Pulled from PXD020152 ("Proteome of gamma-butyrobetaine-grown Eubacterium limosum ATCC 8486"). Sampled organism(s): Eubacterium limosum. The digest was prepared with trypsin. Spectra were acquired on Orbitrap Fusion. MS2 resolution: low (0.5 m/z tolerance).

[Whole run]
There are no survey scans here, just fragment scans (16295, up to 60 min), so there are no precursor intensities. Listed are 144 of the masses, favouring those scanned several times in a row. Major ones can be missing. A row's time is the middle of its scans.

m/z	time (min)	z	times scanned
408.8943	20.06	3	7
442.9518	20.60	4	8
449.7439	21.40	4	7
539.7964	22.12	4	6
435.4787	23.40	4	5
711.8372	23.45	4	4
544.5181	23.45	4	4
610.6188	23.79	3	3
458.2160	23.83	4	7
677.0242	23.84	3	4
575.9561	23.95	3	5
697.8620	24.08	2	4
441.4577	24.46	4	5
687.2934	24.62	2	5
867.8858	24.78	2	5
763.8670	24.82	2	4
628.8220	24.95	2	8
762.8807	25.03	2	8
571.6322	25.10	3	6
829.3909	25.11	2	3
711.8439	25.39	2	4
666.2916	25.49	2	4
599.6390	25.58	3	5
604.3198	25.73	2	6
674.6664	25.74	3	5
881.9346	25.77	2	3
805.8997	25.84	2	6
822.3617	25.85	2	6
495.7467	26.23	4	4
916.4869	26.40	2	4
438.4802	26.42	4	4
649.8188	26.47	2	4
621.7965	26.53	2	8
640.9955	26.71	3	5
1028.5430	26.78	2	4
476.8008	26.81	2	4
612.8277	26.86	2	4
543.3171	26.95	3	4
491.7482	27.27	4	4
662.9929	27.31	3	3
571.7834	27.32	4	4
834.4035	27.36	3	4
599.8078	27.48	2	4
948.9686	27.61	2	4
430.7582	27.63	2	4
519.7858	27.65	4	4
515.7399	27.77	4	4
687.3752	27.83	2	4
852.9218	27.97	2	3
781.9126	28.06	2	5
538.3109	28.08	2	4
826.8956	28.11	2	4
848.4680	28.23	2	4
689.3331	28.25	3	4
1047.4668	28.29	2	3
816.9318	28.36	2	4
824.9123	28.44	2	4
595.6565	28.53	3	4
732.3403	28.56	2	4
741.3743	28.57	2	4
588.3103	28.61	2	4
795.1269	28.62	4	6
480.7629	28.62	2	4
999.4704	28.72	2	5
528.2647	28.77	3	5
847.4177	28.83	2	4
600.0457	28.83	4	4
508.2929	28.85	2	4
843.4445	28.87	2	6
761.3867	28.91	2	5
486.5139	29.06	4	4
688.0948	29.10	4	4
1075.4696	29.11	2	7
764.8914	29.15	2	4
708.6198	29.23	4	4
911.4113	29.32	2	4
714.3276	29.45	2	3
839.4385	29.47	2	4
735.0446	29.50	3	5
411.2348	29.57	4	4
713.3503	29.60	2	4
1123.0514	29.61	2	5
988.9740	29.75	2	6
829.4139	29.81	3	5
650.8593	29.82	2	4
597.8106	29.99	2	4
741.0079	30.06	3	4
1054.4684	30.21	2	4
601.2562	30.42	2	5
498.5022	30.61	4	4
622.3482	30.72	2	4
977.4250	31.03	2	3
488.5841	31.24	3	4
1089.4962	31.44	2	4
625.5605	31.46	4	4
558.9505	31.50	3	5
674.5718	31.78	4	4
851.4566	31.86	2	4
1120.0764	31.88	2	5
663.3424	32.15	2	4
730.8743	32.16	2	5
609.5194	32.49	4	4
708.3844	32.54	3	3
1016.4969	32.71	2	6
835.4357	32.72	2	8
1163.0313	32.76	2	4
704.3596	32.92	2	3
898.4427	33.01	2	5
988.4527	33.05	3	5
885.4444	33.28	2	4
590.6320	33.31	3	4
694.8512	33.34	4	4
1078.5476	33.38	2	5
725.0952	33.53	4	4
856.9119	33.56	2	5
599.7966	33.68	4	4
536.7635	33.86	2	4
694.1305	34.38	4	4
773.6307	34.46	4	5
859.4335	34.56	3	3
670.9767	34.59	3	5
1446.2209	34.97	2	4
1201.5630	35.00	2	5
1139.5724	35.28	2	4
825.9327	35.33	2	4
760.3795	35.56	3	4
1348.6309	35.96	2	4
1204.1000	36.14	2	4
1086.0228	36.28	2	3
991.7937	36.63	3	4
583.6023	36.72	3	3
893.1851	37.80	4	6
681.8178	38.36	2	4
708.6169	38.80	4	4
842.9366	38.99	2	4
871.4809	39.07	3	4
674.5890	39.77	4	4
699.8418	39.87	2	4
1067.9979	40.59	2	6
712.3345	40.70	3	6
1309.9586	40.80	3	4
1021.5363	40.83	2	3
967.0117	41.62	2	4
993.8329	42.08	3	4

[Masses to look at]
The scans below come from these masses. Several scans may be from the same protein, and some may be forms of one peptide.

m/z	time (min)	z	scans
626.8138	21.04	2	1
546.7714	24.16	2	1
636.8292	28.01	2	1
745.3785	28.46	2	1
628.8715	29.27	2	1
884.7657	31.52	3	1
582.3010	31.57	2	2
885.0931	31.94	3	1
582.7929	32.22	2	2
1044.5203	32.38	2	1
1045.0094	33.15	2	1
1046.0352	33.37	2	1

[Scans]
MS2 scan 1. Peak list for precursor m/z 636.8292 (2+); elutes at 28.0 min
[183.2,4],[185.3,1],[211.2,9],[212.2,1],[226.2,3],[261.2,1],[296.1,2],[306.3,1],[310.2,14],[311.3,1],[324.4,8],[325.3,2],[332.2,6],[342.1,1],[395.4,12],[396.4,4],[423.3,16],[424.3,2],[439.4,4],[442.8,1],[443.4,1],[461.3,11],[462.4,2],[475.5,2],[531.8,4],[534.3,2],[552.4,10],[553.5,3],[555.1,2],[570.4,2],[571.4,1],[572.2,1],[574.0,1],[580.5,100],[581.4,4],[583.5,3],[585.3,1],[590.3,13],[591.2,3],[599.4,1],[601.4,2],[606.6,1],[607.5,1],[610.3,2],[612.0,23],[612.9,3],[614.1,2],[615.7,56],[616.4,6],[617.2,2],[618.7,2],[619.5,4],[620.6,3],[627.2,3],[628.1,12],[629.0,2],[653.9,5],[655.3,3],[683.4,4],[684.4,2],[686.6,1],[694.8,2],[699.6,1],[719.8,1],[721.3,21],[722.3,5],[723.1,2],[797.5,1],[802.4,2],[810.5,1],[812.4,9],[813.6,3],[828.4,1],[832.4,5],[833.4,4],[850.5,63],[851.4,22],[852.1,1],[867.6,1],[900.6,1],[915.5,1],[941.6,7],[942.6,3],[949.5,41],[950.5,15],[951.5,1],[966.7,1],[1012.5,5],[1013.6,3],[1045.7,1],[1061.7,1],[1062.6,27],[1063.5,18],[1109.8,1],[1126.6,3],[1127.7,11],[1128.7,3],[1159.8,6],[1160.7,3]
Hits:
1) LPLVEMEEANK | 99%
Source protein: 4-hydroxy-tetrahydrodipicolinate synthase (dapA, A0AAC9QUG3)
Interpreted peaks: 332.2 is y3 +ANK; 461.3 is y4 +E; 590.3 is y5 +E; 721.3 is y6 +M; 850.5 is y7 +E; 949.5 is y8 +V; 1062.6 is y9 +L; 531.8 is y9++; 580.5 is y10++ +P; 211.2 is b2 +LP; 324.4 is b3 +L; 423.3 is b4 +V; 552.4 is b5 +E; 683.4 is b6 +M; 812.4 is b7 +E; 941.6 is b8 +E; 1012.5 is b9 +A; 1126.6 is b10 +N; 832.4 is y7-H2O; 183.2 is a2; 395.4 is a4; 628.1 is precursor-H2O++; 424.3 is b4 isotope; 462.4 is y4 isotope; 553.5 is b5 isotope; 591.2 is y5 isotope; 722.3 is y6 isotope; 851.4 is y7 isotope; 942.6 is b8 isotope; 950.5 is y8 isotope; 1013.6 is b9 isotope; 1063.5 is y9 isotope

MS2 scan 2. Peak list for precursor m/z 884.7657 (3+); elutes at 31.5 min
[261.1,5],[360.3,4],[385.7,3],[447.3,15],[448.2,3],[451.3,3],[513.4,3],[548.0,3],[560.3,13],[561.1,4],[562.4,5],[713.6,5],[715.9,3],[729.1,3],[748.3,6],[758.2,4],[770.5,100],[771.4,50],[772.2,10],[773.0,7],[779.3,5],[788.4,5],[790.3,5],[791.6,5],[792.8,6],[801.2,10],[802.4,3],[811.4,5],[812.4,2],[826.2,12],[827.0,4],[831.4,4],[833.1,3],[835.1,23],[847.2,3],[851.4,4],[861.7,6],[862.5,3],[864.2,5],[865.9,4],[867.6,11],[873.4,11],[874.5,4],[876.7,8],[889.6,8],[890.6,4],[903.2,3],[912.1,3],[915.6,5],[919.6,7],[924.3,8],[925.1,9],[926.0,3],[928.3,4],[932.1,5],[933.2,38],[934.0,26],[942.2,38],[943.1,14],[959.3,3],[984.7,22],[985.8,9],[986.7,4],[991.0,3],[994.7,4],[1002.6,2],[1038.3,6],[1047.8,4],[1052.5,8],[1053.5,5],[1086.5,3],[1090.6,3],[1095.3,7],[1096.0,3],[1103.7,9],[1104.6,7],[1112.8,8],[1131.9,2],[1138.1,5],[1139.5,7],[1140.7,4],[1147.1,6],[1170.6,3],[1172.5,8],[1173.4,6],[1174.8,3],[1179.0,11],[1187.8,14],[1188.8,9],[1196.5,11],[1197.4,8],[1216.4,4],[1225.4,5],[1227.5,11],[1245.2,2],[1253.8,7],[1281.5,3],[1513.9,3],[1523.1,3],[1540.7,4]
Hits:
1) TC(+57.02)GDKLDVYSGNDDQTLPILSVGGK | 99%
Source protein: 4-hydroxy-tetrahydrodipicolinate synthase (dapA, A0AAC9QUG3)
Interpreted peaks: 261.1 is y3 +GGK; 360.3 is y4 +V; 447.3 is y5 +S; 560.3 is y6 +L; 770.5 is y8 +PI; 984.7 is y10 +TL; 1112.8 is y11 +Q; 729.1 is y14++ +NDD; 1513.9 is y15 +G; 801.2 is y16++ +S; 932.1 is y18++ +VY; 562.4 is b5; 790.3 is b7 +LD; 889.6 is b8 +V; 1052.5 is b9 +Y; 1139.5 is b10 +S; 1196.5 is b11 +G; 1540.7 is b14 +NDD; 835.1 is b15++ +Q; 942.2 is b17++ +TL; 1103.7 is b20++ +PIL; 1147.1 is b21++ +S; 1253.8 is b24++ +VGG; 873.4 is y17-H2O++; 933.2 is b17-H2O++; 826.2 is b15-H2O++ or b15-NH3++; 1187.8 is b22-H2O++ or y23-NH3++; 448.2 is y5 isotope; 561.1 is y6 isotope; 771.4 is y8 isotope; 890.6 is b8 isotope; 985.8 is y10 isotope; 1053.5 is b9 isotope; 1197.4 is b11 isotope

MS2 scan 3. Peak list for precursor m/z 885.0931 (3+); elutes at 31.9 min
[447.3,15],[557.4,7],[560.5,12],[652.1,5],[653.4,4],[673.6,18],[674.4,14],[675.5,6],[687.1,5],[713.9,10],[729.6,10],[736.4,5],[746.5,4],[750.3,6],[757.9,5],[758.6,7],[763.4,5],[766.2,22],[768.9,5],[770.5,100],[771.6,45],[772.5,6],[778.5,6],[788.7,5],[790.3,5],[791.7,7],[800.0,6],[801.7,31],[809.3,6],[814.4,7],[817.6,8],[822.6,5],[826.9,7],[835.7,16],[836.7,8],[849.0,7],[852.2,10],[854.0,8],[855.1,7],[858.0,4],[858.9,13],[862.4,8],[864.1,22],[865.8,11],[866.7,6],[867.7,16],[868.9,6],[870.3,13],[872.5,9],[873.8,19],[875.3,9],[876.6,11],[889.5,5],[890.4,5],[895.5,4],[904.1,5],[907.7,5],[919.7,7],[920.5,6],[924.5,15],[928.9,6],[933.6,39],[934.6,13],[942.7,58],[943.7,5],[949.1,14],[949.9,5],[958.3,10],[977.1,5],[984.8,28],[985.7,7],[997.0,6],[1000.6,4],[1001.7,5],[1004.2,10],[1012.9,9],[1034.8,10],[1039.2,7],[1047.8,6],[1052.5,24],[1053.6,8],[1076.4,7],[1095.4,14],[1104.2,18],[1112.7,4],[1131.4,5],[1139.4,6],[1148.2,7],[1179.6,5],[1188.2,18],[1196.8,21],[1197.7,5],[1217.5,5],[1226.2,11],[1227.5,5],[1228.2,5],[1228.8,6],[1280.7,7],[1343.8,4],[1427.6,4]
Compared with scan 2, the neutral mass is about 0.98 Da heavier. Recurring here: that scan's b7, b8, b9, y5, y6, y8, y10 and y11.
Hits:
1) TC(+57.02)GDKLDVYSGN(+0.98)DDQTLPILSVGGK | 70%
2) TC(+57.02)GDKLDVYSGNDDQ(+0.98)TLPILSVGGK | 10%
The fragments leave the site open.
Source protein: 4-hydroxy-tetrahydrodipicolinate synthase (dapA, A0AAC9QUG3), if the peptide is right
Interpreted peaks (first sequence): 447.3 is y5; 560.5 is y6 +L; 673.6 is y7 +I; 770.5 is y8 +P; 984.8 is y10 +TL; 1112.7 is y11 +Q; 729.6 is y14++ +N(+0.98)DD; 801.7 is y16++ +SG; 790.3 is b7; 889.5 is b8 +V; 1052.5 is b9 +Y; 713.9 is b13++; 835.7 is b15++ +DQ; 942.7 is b17++ +TL; 1104.2 is b20++ +PIL; 872.5 is b8-NH3; 1179.6 is b11-NH3; 933.6 is b17-H2O++; 1196.8 is y23++ or b11; 985.7 is y10 isotope; 1053.6 is b9 isotope

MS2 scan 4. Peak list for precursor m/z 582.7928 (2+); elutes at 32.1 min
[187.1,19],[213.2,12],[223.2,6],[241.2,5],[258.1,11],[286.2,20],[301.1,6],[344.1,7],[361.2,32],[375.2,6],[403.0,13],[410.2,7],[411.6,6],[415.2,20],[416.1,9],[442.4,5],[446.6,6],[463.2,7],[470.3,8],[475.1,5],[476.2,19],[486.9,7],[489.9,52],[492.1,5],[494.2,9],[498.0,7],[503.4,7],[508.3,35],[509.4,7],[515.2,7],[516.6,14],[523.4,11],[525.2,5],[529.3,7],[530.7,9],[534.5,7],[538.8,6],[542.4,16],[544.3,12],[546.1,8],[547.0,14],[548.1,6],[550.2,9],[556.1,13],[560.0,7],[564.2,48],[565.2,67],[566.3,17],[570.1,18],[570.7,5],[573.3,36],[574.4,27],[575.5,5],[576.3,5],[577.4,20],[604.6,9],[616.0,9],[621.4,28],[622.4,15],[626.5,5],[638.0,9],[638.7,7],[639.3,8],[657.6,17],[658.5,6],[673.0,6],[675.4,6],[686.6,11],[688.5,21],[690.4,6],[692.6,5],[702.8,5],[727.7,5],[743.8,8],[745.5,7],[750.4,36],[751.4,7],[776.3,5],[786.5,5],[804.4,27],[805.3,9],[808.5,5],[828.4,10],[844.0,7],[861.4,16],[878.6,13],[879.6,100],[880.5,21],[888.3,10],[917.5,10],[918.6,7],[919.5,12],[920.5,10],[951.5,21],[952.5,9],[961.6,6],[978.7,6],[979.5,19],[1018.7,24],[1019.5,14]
Hits:
1) N(+0.98)AVEEIFDVK | 99%
Source protein: Large ribosomal subunit protein uL23 (rplW, A0A0U3FNA4)
Interpreted peaks: 361.2 is y3 +DVK; 508.3 is y4 +F; 621.4 is y5 +I; 750.4 is y6 +E; 879.6 is y7 +E; 489.9 is y8++ +V; 187.1 is b2 +N(+0.98)A; 286.2 is b3 +V; 415.2 is b4 +E; 544.3 is b5 +E; 804.4 is b7 +IF; 919.5 is b8 +D; 961.6 is y8-NH3; 639.3 is b6-H2O; 786.5 is b7-H2O; 258.1 is a3; 573.3 is precursor-H2O++; 509.4 is y4 isotope; 622.4 is y5 isotope; 751.4 is y6 isotope; 805.3 is b7 isotope; 880.5 is y7 isotope

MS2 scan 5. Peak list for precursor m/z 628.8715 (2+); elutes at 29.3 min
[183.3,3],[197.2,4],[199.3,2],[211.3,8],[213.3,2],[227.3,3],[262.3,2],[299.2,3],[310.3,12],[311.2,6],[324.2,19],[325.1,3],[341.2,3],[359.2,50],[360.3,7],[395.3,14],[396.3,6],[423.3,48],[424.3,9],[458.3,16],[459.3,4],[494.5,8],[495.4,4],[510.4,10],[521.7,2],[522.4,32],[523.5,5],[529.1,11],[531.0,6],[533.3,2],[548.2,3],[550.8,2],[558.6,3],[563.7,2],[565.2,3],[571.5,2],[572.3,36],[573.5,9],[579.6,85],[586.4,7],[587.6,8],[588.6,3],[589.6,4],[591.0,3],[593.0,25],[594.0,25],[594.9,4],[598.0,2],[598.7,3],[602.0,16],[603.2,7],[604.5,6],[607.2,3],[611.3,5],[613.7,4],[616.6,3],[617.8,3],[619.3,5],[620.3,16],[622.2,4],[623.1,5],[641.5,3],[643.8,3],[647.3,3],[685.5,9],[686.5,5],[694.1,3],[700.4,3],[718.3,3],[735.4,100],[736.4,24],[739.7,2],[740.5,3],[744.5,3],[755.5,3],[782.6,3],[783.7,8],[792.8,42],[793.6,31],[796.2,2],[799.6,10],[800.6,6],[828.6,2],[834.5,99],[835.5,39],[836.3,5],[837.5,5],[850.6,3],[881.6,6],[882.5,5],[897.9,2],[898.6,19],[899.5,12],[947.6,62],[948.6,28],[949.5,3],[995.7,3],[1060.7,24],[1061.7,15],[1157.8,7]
Hits:
1) VPIIVYNVPSR | 99%
Source protein: 4-hydroxy-tetrahydrodipicolinate synthase (dapA, A0AAC9QUG3)
Interpreted peaks: 262.3 is y2 +SR; 359.2 is y3 +P; 458.3 is y4 +V; 572.3 is y5 +N; 735.4 is y6 +Y; 834.5 is y7 +V; 947.6 is y8 +I; 1060.7 is y9 +I; 1157.8 is y10 +P; 579.6 is y10++; 197.2 is b2 +VP; 310.3 is b3 +I; 423.3 is b4 +I; 522.4 is b5 +V; 685.5 is b6 +Y; 799.6 is b7 +N; 898.6 is b8 +V; 995.7 is b9 +P; 341.2 is y3-H2O; 782.6 is b7-NH3; 881.6 is b8-NH3; 395.3 is a4; 360.3 is y3 isotope; 424.3 is b4 isotope; 459.3 is y4 isotope; 523.5 is b5 isotope; 573.5 is y5 isotope; 686.5 is b6 isotope; 736.4 is y6 isotope; 800.6 is b7 isotope; 835.5 is y7 isotope; 899.5 is b8 isotope; 948.6 is y8 isotope; 1061.7 is y9 isotope

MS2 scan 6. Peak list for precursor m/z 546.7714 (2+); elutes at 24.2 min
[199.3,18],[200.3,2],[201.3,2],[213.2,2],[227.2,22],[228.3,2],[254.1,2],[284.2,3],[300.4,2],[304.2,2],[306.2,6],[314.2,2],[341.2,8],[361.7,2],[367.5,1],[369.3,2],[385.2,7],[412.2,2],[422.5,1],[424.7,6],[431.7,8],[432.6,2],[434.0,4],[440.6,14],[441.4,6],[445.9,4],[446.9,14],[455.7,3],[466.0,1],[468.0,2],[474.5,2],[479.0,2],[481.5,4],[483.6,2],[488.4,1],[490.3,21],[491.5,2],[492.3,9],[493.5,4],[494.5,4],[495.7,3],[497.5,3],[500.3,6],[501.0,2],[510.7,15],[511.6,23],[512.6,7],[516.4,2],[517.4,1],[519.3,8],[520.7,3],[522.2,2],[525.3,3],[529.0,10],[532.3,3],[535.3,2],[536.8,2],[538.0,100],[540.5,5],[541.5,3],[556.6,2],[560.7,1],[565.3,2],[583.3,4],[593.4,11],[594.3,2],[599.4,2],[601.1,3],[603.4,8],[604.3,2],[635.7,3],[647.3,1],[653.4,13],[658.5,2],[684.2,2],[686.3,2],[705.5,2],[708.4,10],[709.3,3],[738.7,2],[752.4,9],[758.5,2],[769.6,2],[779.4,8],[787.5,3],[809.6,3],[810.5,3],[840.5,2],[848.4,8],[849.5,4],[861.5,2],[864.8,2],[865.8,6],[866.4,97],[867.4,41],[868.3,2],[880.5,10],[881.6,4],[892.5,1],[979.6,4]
Hits:
1) LLGTDTGEMR | 99%
Source protein: 4-hydroxy-tetrahydrodipicolinate synthase (dapA, A0AAC9QUG3)
Interpreted peaks: 306.2 is y2 +MR; 492.3 is y4 +GE; 593.4 is y5 +T; 708.4 is y6 +D; 866.4 is y8 +GT; 490.3 is y9++ +L; 227.2 is b2 +LL; 284.2 is b3 +G; 385.2 is b4 +T; 500.3 is b5 +D; 787.5 is b8 +TGE; 848.4 is y8-H2O; 583.3 is b6-H2O; 199.3 is a2; 538.0 is precursor-H2O++; 594.3 is y5 isotope; 709.3 is y6 isotope; 849.5 is y8-H2O isotope; 867.4 is y8 isotope

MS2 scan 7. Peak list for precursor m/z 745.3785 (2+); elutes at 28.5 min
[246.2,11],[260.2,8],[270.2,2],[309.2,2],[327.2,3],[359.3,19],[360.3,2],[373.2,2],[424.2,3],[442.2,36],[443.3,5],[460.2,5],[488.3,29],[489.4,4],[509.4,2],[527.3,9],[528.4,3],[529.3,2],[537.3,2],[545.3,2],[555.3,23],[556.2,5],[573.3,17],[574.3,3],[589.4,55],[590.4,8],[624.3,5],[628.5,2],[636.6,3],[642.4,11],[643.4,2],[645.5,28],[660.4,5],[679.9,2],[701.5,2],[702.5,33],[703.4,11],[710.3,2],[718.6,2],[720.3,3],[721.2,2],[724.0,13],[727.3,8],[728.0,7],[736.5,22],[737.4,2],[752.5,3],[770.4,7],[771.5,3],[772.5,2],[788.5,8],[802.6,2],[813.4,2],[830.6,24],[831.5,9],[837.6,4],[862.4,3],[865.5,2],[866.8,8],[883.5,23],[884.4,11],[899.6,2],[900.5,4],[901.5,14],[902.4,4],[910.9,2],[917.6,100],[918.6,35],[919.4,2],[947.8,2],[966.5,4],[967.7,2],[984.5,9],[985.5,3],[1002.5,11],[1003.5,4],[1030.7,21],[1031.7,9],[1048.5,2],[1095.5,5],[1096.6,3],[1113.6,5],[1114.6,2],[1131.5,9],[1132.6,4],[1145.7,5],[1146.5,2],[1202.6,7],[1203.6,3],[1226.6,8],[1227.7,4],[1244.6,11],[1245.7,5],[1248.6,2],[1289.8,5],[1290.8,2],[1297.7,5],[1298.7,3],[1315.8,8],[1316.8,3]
Hits:
1) EASGDISQITEIAR | 99%
Source protein: 4-hydroxy-tetrahydrodipicolinate synthase (dapA, A0AAC9QUG3)
Interpreted peaks: 246.2 is y2 +AR; 359.3 is y3 +I; 488.3 is y4 +E; 589.4 is y5 +T; 702.5 is y6 +I; 830.6 is y7 +Q; 917.6 is y8 +S; 1030.7 is y9 +I; 1145.7 is y10 +D; 1202.6 is y11 +G; 1289.8 is y12 +S; 645.5 is y12++; 460.2 is b5; 573.3 is b6 +I; 660.4 is b7 +S; 788.5 is b8 +Q; 901.5 is b9 +I; 1002.5 is b10 +T; 1131.5 is b11 +E; 1244.6 is b12 +I; 1315.8 is b13 +A; 899.6 is y8-H2O; 900.5 is y8-NH3; 270.2 is b3-H2O; 327.2 is b4-H2O; 442.2 is b5-H2O; 555.3 is b6-H2O; 642.4 is b7-H2O; 770.4 is b8-H2O; 883.5 is b9-H2O; 984.5 is b10-H2O; 1113.6 is b11-H2O; 1226.6 is b12-H2O; 1297.7 is b13-H2O; 260.2 is a3; 736.5 is precursor-H2O++; 360.3 is y3 isotope; 443.3 is b5-H2O isotope; 489.4 is y4 isotope; 556.2 is b6-H2O isotope; 574.3 is b6 isotope; 590.4 is y5 isotope; 643.4 is b7-H2O isotope; 703.4 is y6 isotope; 831.5 is y7 isotope; 902.4 is b9 isotope; 918.6 is y8 isotope; 1003.5 is b10 isotope; 1031.7 is y9 isotope; 1132.6 is b11 isotope; 1146.5 is y10 isotope; 1203.6 is y11 isotope; 1245.7 is b12 isotope; 1290.8 is y12 isotope; 1316.8 is b13 isotope

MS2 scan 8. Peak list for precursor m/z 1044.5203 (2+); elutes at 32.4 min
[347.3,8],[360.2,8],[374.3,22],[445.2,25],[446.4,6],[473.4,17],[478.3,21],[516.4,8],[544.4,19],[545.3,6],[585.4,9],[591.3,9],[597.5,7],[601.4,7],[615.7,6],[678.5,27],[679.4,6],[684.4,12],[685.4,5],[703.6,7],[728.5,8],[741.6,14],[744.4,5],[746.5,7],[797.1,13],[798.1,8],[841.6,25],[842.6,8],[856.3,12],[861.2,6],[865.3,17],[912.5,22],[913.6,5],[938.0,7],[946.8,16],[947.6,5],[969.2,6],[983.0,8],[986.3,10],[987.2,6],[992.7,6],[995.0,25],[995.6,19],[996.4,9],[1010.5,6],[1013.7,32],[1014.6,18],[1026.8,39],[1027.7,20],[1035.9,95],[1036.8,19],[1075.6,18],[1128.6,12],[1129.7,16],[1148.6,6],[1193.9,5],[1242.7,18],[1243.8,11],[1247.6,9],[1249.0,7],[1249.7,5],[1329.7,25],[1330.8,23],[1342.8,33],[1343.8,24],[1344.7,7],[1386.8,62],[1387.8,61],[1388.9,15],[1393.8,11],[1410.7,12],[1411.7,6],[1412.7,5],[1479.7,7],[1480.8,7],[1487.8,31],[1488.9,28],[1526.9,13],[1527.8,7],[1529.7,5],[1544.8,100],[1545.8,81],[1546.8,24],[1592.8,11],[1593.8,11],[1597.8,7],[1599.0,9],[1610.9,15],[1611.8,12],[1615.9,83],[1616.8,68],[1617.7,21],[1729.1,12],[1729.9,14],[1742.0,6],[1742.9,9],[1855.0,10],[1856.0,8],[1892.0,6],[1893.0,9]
Hits:
1) VPYIAGTGSNDTAYSIMLSK | 99%
Source protein: 4-hydroxy-tetrahydrodipicolinate synthase (dapA, A0AAC9QUG3)
Interpreted peaks: 347.3 is y3 +LSK; 478.3 is y4 +M; 678.5 is y6 +SI; 841.6 is y7 +Y; 912.5 is y8 +A; 1013.7 is y9 +T; 1128.6 is y10 +D; 1242.7 is y11 +N; 1329.7 is y12 +S; 1386.8 is y13 +G; 1487.8 is y14 +T; 744.4 is y14++; 1544.8 is y15 +G; 1615.9 is y16 +A; 865.3 is y17++ +I; 1892.0 is y18 +Y; 946.8 is y18++; 995.0 is y19++ +P; 360.2 is b3 +VPY; 473.4 is b4 +I; 544.4 is b5 +A; 601.4 is b6 +G; 1075.6 is b11; 1247.6 is b13 +TA; 1410.7 is b14 +Y; 1610.9 is b16 +SI; 1742.0 is b17 +M; 1855.0 is b18 +L; 995.6 is y9-H2O; 1526.9 is y15-H2O; 1597.8 is y16-H2O; 684.4 is b7-H2O; 741.6 is b8-H2O; 1393.8 is b14-NH3; 1479.7 is b15-H2O; 1480.8 is b15-NH3; 1592.8 is b16-H2O; 516.4 is a5; 1148.6 is a12; 1035.9 is precursor-H2O++; 545.3 is b5 isotope; 679.4 is y6 isotope; 685.4 is b7-H2O isotope; 842.6 is y7 isotope; 913.6 is y8 isotope; 1014.6 is y9 isotope; 1243.8 is y11 isotope; 1330.8 is y12 isotope; 1387.8 is y13 isotope; 1411.7 is b14 isotope; 1488.9 is y14 isotope; 1545.8 is y15 isotope; 1611.8 is b16 isotope; 1616.8 is y16 isotope; 1856.0 is b18 isotope

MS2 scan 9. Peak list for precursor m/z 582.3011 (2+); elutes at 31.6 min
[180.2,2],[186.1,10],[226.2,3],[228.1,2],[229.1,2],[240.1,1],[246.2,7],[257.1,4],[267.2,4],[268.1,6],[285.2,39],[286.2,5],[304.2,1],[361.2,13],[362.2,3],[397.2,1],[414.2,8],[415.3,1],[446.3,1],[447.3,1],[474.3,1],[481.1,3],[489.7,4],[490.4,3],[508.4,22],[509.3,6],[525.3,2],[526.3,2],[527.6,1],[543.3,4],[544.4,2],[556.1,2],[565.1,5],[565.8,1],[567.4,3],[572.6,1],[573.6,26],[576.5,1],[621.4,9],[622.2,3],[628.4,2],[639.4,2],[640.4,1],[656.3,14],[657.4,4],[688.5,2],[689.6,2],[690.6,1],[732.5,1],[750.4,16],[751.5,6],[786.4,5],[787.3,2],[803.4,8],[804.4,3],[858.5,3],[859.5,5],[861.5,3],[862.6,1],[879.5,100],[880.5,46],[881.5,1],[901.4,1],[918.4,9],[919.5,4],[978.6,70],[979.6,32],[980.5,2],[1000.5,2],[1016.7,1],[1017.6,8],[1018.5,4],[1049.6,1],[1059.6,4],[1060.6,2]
Relative to scan 4, this peptide measures about 0.98 Da lighter. Recurring here: scan 4's y3, y4, y5, y6 and y7.
Hits:
1) NAVEEIFDVK | 99%
Source protein: Large ribosomal subunit protein uL23 (rplW, A0A0U3FNA4)
Interpreted peaks: 246.2 is y2 +VK; 361.2 is y3 +D; 508.4 is y4 +F; 621.4 is y5 +I; 750.4 is y6 +E; 879.5 is y7 +E; 978.6 is y8 +V; 186.1 is b2 +NA; 285.2 is b3 +V; 414.2 is b4 +E; 543.3 is b5 +E; 656.3 is b6 +I; 803.4 is b7 +F; 918.4 is b8 +D; 1017.6 is b9 +V; 229.1 is y2-NH3; 861.5 is y7-H2O; 267.2 is b3-H2O; 268.1 is b3-NH3; 526.3 is b5-NH3; 639.4 is b6-NH3; 786.4 is b7-NH3; 257.1 is a3; 573.6 is precursor-H2O++; 362.2 is y3 isotope; 415.3 is b4 isotope; 509.3 is y4 isotope; 544.4 is b5 isotope; 622.2 is y5 isotope; 640.4 is b6-NH3 isotope; 657.4 is b6 isotope; 751.5 is y6 isotope; 787.3 is b7-NH3 isotope; 804.4 is b7 isotope; 862.6 is y7-H2O isotope; 880.5 is y7 isotope; 919.5 is b8 isotope; 979.6 is y8 isotope; 1018.5 is b9 isotope

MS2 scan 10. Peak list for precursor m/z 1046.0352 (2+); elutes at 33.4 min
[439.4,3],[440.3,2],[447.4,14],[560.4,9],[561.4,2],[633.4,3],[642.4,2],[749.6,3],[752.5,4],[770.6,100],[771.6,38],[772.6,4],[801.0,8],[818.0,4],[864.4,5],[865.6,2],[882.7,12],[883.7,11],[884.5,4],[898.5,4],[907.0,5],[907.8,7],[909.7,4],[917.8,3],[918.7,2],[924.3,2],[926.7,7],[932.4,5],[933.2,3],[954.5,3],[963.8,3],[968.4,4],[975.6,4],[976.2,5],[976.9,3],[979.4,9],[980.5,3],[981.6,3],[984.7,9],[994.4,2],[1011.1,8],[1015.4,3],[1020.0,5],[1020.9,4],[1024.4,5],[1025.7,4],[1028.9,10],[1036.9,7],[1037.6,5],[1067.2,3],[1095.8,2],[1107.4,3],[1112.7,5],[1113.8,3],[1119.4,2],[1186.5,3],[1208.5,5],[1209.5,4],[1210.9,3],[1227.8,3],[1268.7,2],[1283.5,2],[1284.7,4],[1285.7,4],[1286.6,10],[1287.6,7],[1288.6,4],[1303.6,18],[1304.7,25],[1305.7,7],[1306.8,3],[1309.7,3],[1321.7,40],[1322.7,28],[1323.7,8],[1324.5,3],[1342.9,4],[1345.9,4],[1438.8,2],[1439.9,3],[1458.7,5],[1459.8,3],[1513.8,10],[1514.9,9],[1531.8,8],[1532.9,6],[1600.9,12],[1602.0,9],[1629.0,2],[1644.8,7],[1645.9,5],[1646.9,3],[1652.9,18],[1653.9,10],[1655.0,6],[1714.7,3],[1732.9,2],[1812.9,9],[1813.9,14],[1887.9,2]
Relative to scan 2, the neutral mass is about 561.22 Da lighter. Recurring here: scan 2's y5, y6, y8, y10, y11, y15 and y16++. Shifted by that mass: scan 2's b14 to 979.4 (b9 here).
Hits:
1) LDVYSGNDDQTLPILSVGGK | 99%
Source protein: 4-hydroxy-tetrahydrodipicolinate synthase (dapA, A0AAC9QUG3)
Interpreted peaks: 447.4 is y5; 560.4 is y6 +L; 770.6 is y8 +PI; 883.7 is y9 +L; 984.7 is y10 +T; 1112.7 is y11 +Q; 1227.8 is y12 +D; 1342.9 is y13 +D; 1513.8 is y15 +GN; 1600.9 is y16 +S; 801.0 is y16++; 882.7 is y17++ +Y; 864.4 is b8; 979.4 is b9 +D; 1107.4 is b10 +Q; 1208.5 is b11 +T; 1321.7 is b12 +L; 1531.8 is b14 +PI; 1644.8 is b15 +L; 752.5 is y8-H2O; 1095.8 is y11-NH3; 1438.8 is y14-H2O; 1439.9 is y14-NH3; 1303.6 is b12-H2O; 1304.7 is b12-NH3; 1812.9 is b17-H2O; 1813.9 is b17-NH3; 561.4 is y6 isotope; 771.6 is y8 isotope; 884.5 is y9 isotope; 980.5 is b9 isotope; 1113.8 is y11 isotope; 1209.5 is b11 isotope; 1305.7 is b12-NH3 isotope; 1322.7 is b12 isotope; 1514.9 is y15 isotope; 1532.9 is b14 isotope; 1602.0 is y16 isotope; 1645.9 is b15 isotope

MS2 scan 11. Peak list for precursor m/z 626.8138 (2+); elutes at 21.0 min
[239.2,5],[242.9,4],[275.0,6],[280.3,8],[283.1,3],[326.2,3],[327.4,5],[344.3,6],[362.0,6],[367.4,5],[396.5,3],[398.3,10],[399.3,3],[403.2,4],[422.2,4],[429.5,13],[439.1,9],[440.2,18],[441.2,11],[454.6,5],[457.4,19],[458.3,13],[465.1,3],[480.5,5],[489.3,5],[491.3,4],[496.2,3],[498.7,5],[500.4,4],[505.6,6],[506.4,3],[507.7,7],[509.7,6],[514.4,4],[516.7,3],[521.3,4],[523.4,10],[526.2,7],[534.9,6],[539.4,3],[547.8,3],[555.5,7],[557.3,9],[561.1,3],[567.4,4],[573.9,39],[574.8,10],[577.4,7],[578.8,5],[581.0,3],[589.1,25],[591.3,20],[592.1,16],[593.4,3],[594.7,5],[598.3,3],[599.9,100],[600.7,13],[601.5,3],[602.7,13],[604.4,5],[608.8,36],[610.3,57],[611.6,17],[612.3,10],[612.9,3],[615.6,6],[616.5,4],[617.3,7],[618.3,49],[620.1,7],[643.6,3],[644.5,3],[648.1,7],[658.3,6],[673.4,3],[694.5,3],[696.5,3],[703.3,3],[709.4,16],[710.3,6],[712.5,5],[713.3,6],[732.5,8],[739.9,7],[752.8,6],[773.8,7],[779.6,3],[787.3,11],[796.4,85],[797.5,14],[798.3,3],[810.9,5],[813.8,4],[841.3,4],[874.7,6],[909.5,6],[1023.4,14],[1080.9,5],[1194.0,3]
Hits:
1) TGANISVSTM(+15.99)QK | 99%
Source protein: 4-hydroxy-tetrahydrodipicolinate synthase (dapA, A0AAC9QUG3)
Interpreted peaks: 422.2 is y3 +M(+15.99)QK; 523.4 is y4 +T; 610.3 is y5 +S; 709.4 is y6 +V; 796.4 is y7 +S; 909.5 is y8 +I; 1023.4 is y9 +N; 344.3 is b4; 457.4 is b5 +I; 326.2 is b4-H2O; 439.1 is b5-H2O; 440.2 is b5-NH3; 618.3 is precursor-H2O++; 710.3 is y6 isotope; 797.5 is y7 isotope

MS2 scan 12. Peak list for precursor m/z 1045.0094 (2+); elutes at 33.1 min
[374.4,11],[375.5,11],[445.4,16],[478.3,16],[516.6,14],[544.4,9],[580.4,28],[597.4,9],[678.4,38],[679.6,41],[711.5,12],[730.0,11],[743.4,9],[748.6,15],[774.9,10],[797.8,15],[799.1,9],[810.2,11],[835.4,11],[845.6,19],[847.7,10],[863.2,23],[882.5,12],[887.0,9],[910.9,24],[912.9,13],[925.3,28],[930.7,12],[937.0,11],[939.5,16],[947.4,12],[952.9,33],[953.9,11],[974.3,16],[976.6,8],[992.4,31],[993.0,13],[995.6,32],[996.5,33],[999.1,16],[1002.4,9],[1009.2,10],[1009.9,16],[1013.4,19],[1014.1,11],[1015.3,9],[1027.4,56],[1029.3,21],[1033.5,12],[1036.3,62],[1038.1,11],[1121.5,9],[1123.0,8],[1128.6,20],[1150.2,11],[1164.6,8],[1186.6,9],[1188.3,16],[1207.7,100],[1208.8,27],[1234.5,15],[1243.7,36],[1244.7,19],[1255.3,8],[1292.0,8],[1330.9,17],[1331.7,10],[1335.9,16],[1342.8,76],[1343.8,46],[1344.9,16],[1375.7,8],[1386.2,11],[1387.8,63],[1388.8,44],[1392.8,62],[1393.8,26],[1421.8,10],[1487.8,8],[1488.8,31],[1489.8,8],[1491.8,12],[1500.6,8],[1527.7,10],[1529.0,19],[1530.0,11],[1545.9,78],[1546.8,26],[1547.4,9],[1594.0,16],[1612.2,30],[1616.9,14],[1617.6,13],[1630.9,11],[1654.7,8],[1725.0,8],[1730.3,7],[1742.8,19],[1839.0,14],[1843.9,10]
Compared with scan 8, the neutral mass is about 0.98 Da heavier. Recurring here: that scan's b5, y4, y6 and y10.
Hits:
1) VPYIAGTGSN(+0.98)DTAYSIMLSK | 98%
Source protein: 4-hydroxy-tetrahydrodipicolinate synthase (dapA, A0AAC9QUG3)
Interpreted peaks: 478.3 is y4; 678.4 is y6 +SI; 1128.6 is y10; 1243.7 is y11 +N(+0.98); 1330.9 is y12 +S; 1387.8 is y13 +G; 1488.8 is y14 +T; 1545.9 is y15 +G; 1616.9 is y16 +A; 995.6 is y19++ +PYI; 544.4 is b5; 1742.8 is b17; 1725.0 is b17-H2O; 1839.0 is b18-NH3; 445.4 is a4; 1036.3 is precursor-H2O++; 1244.7 is y11 isotope; 1331.7 is y12 isotope; 1388.8 is y13 isotope; 1489.8 is y14 isotope; 1546.8 is y15 isotope

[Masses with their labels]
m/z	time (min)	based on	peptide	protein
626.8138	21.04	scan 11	TGANISVSTM(+15.99)QK	dapA
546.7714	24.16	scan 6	LLGTDTGEMR	dapA
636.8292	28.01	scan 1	LPLVEMEEANK	dapA
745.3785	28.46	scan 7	EASGDISQITEIAR	dapA
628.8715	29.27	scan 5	VPIIVYNVPSR	dapA
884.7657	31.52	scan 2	TC(+57.02)GDKLDVYSGNDDQTLPILSVGGK	dapA
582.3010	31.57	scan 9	NAVEEIFDVK	rplW
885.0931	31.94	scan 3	TC(+57.02)GDKLDVYSGN(+0.98)DDQTLPILSVGGK (uncertain)	dapA, if the peptide is right
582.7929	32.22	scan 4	N(+0.98)AVEEIFDVK	rplW
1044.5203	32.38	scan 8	VPYIAGTGSNDTAYSIMLSK	dapA
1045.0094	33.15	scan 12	VPYIAGTGSN(+0.98)DTAYSIMLSK	dapA
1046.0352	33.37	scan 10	LDVYSGNDDQTLPILSVGGK	dapA

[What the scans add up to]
- Scans 1, 2, 5, 6, 7, 8, 10, 11 and 12: 8 peptides of 4-hydroxy-tetrahydrodipicolinate synthase (dapA, A0AAC9QUG3). These scans cover residues 73-92, 130-152, 164-202 and 260-280 of its 293 residues. Scan 3 may belong here too.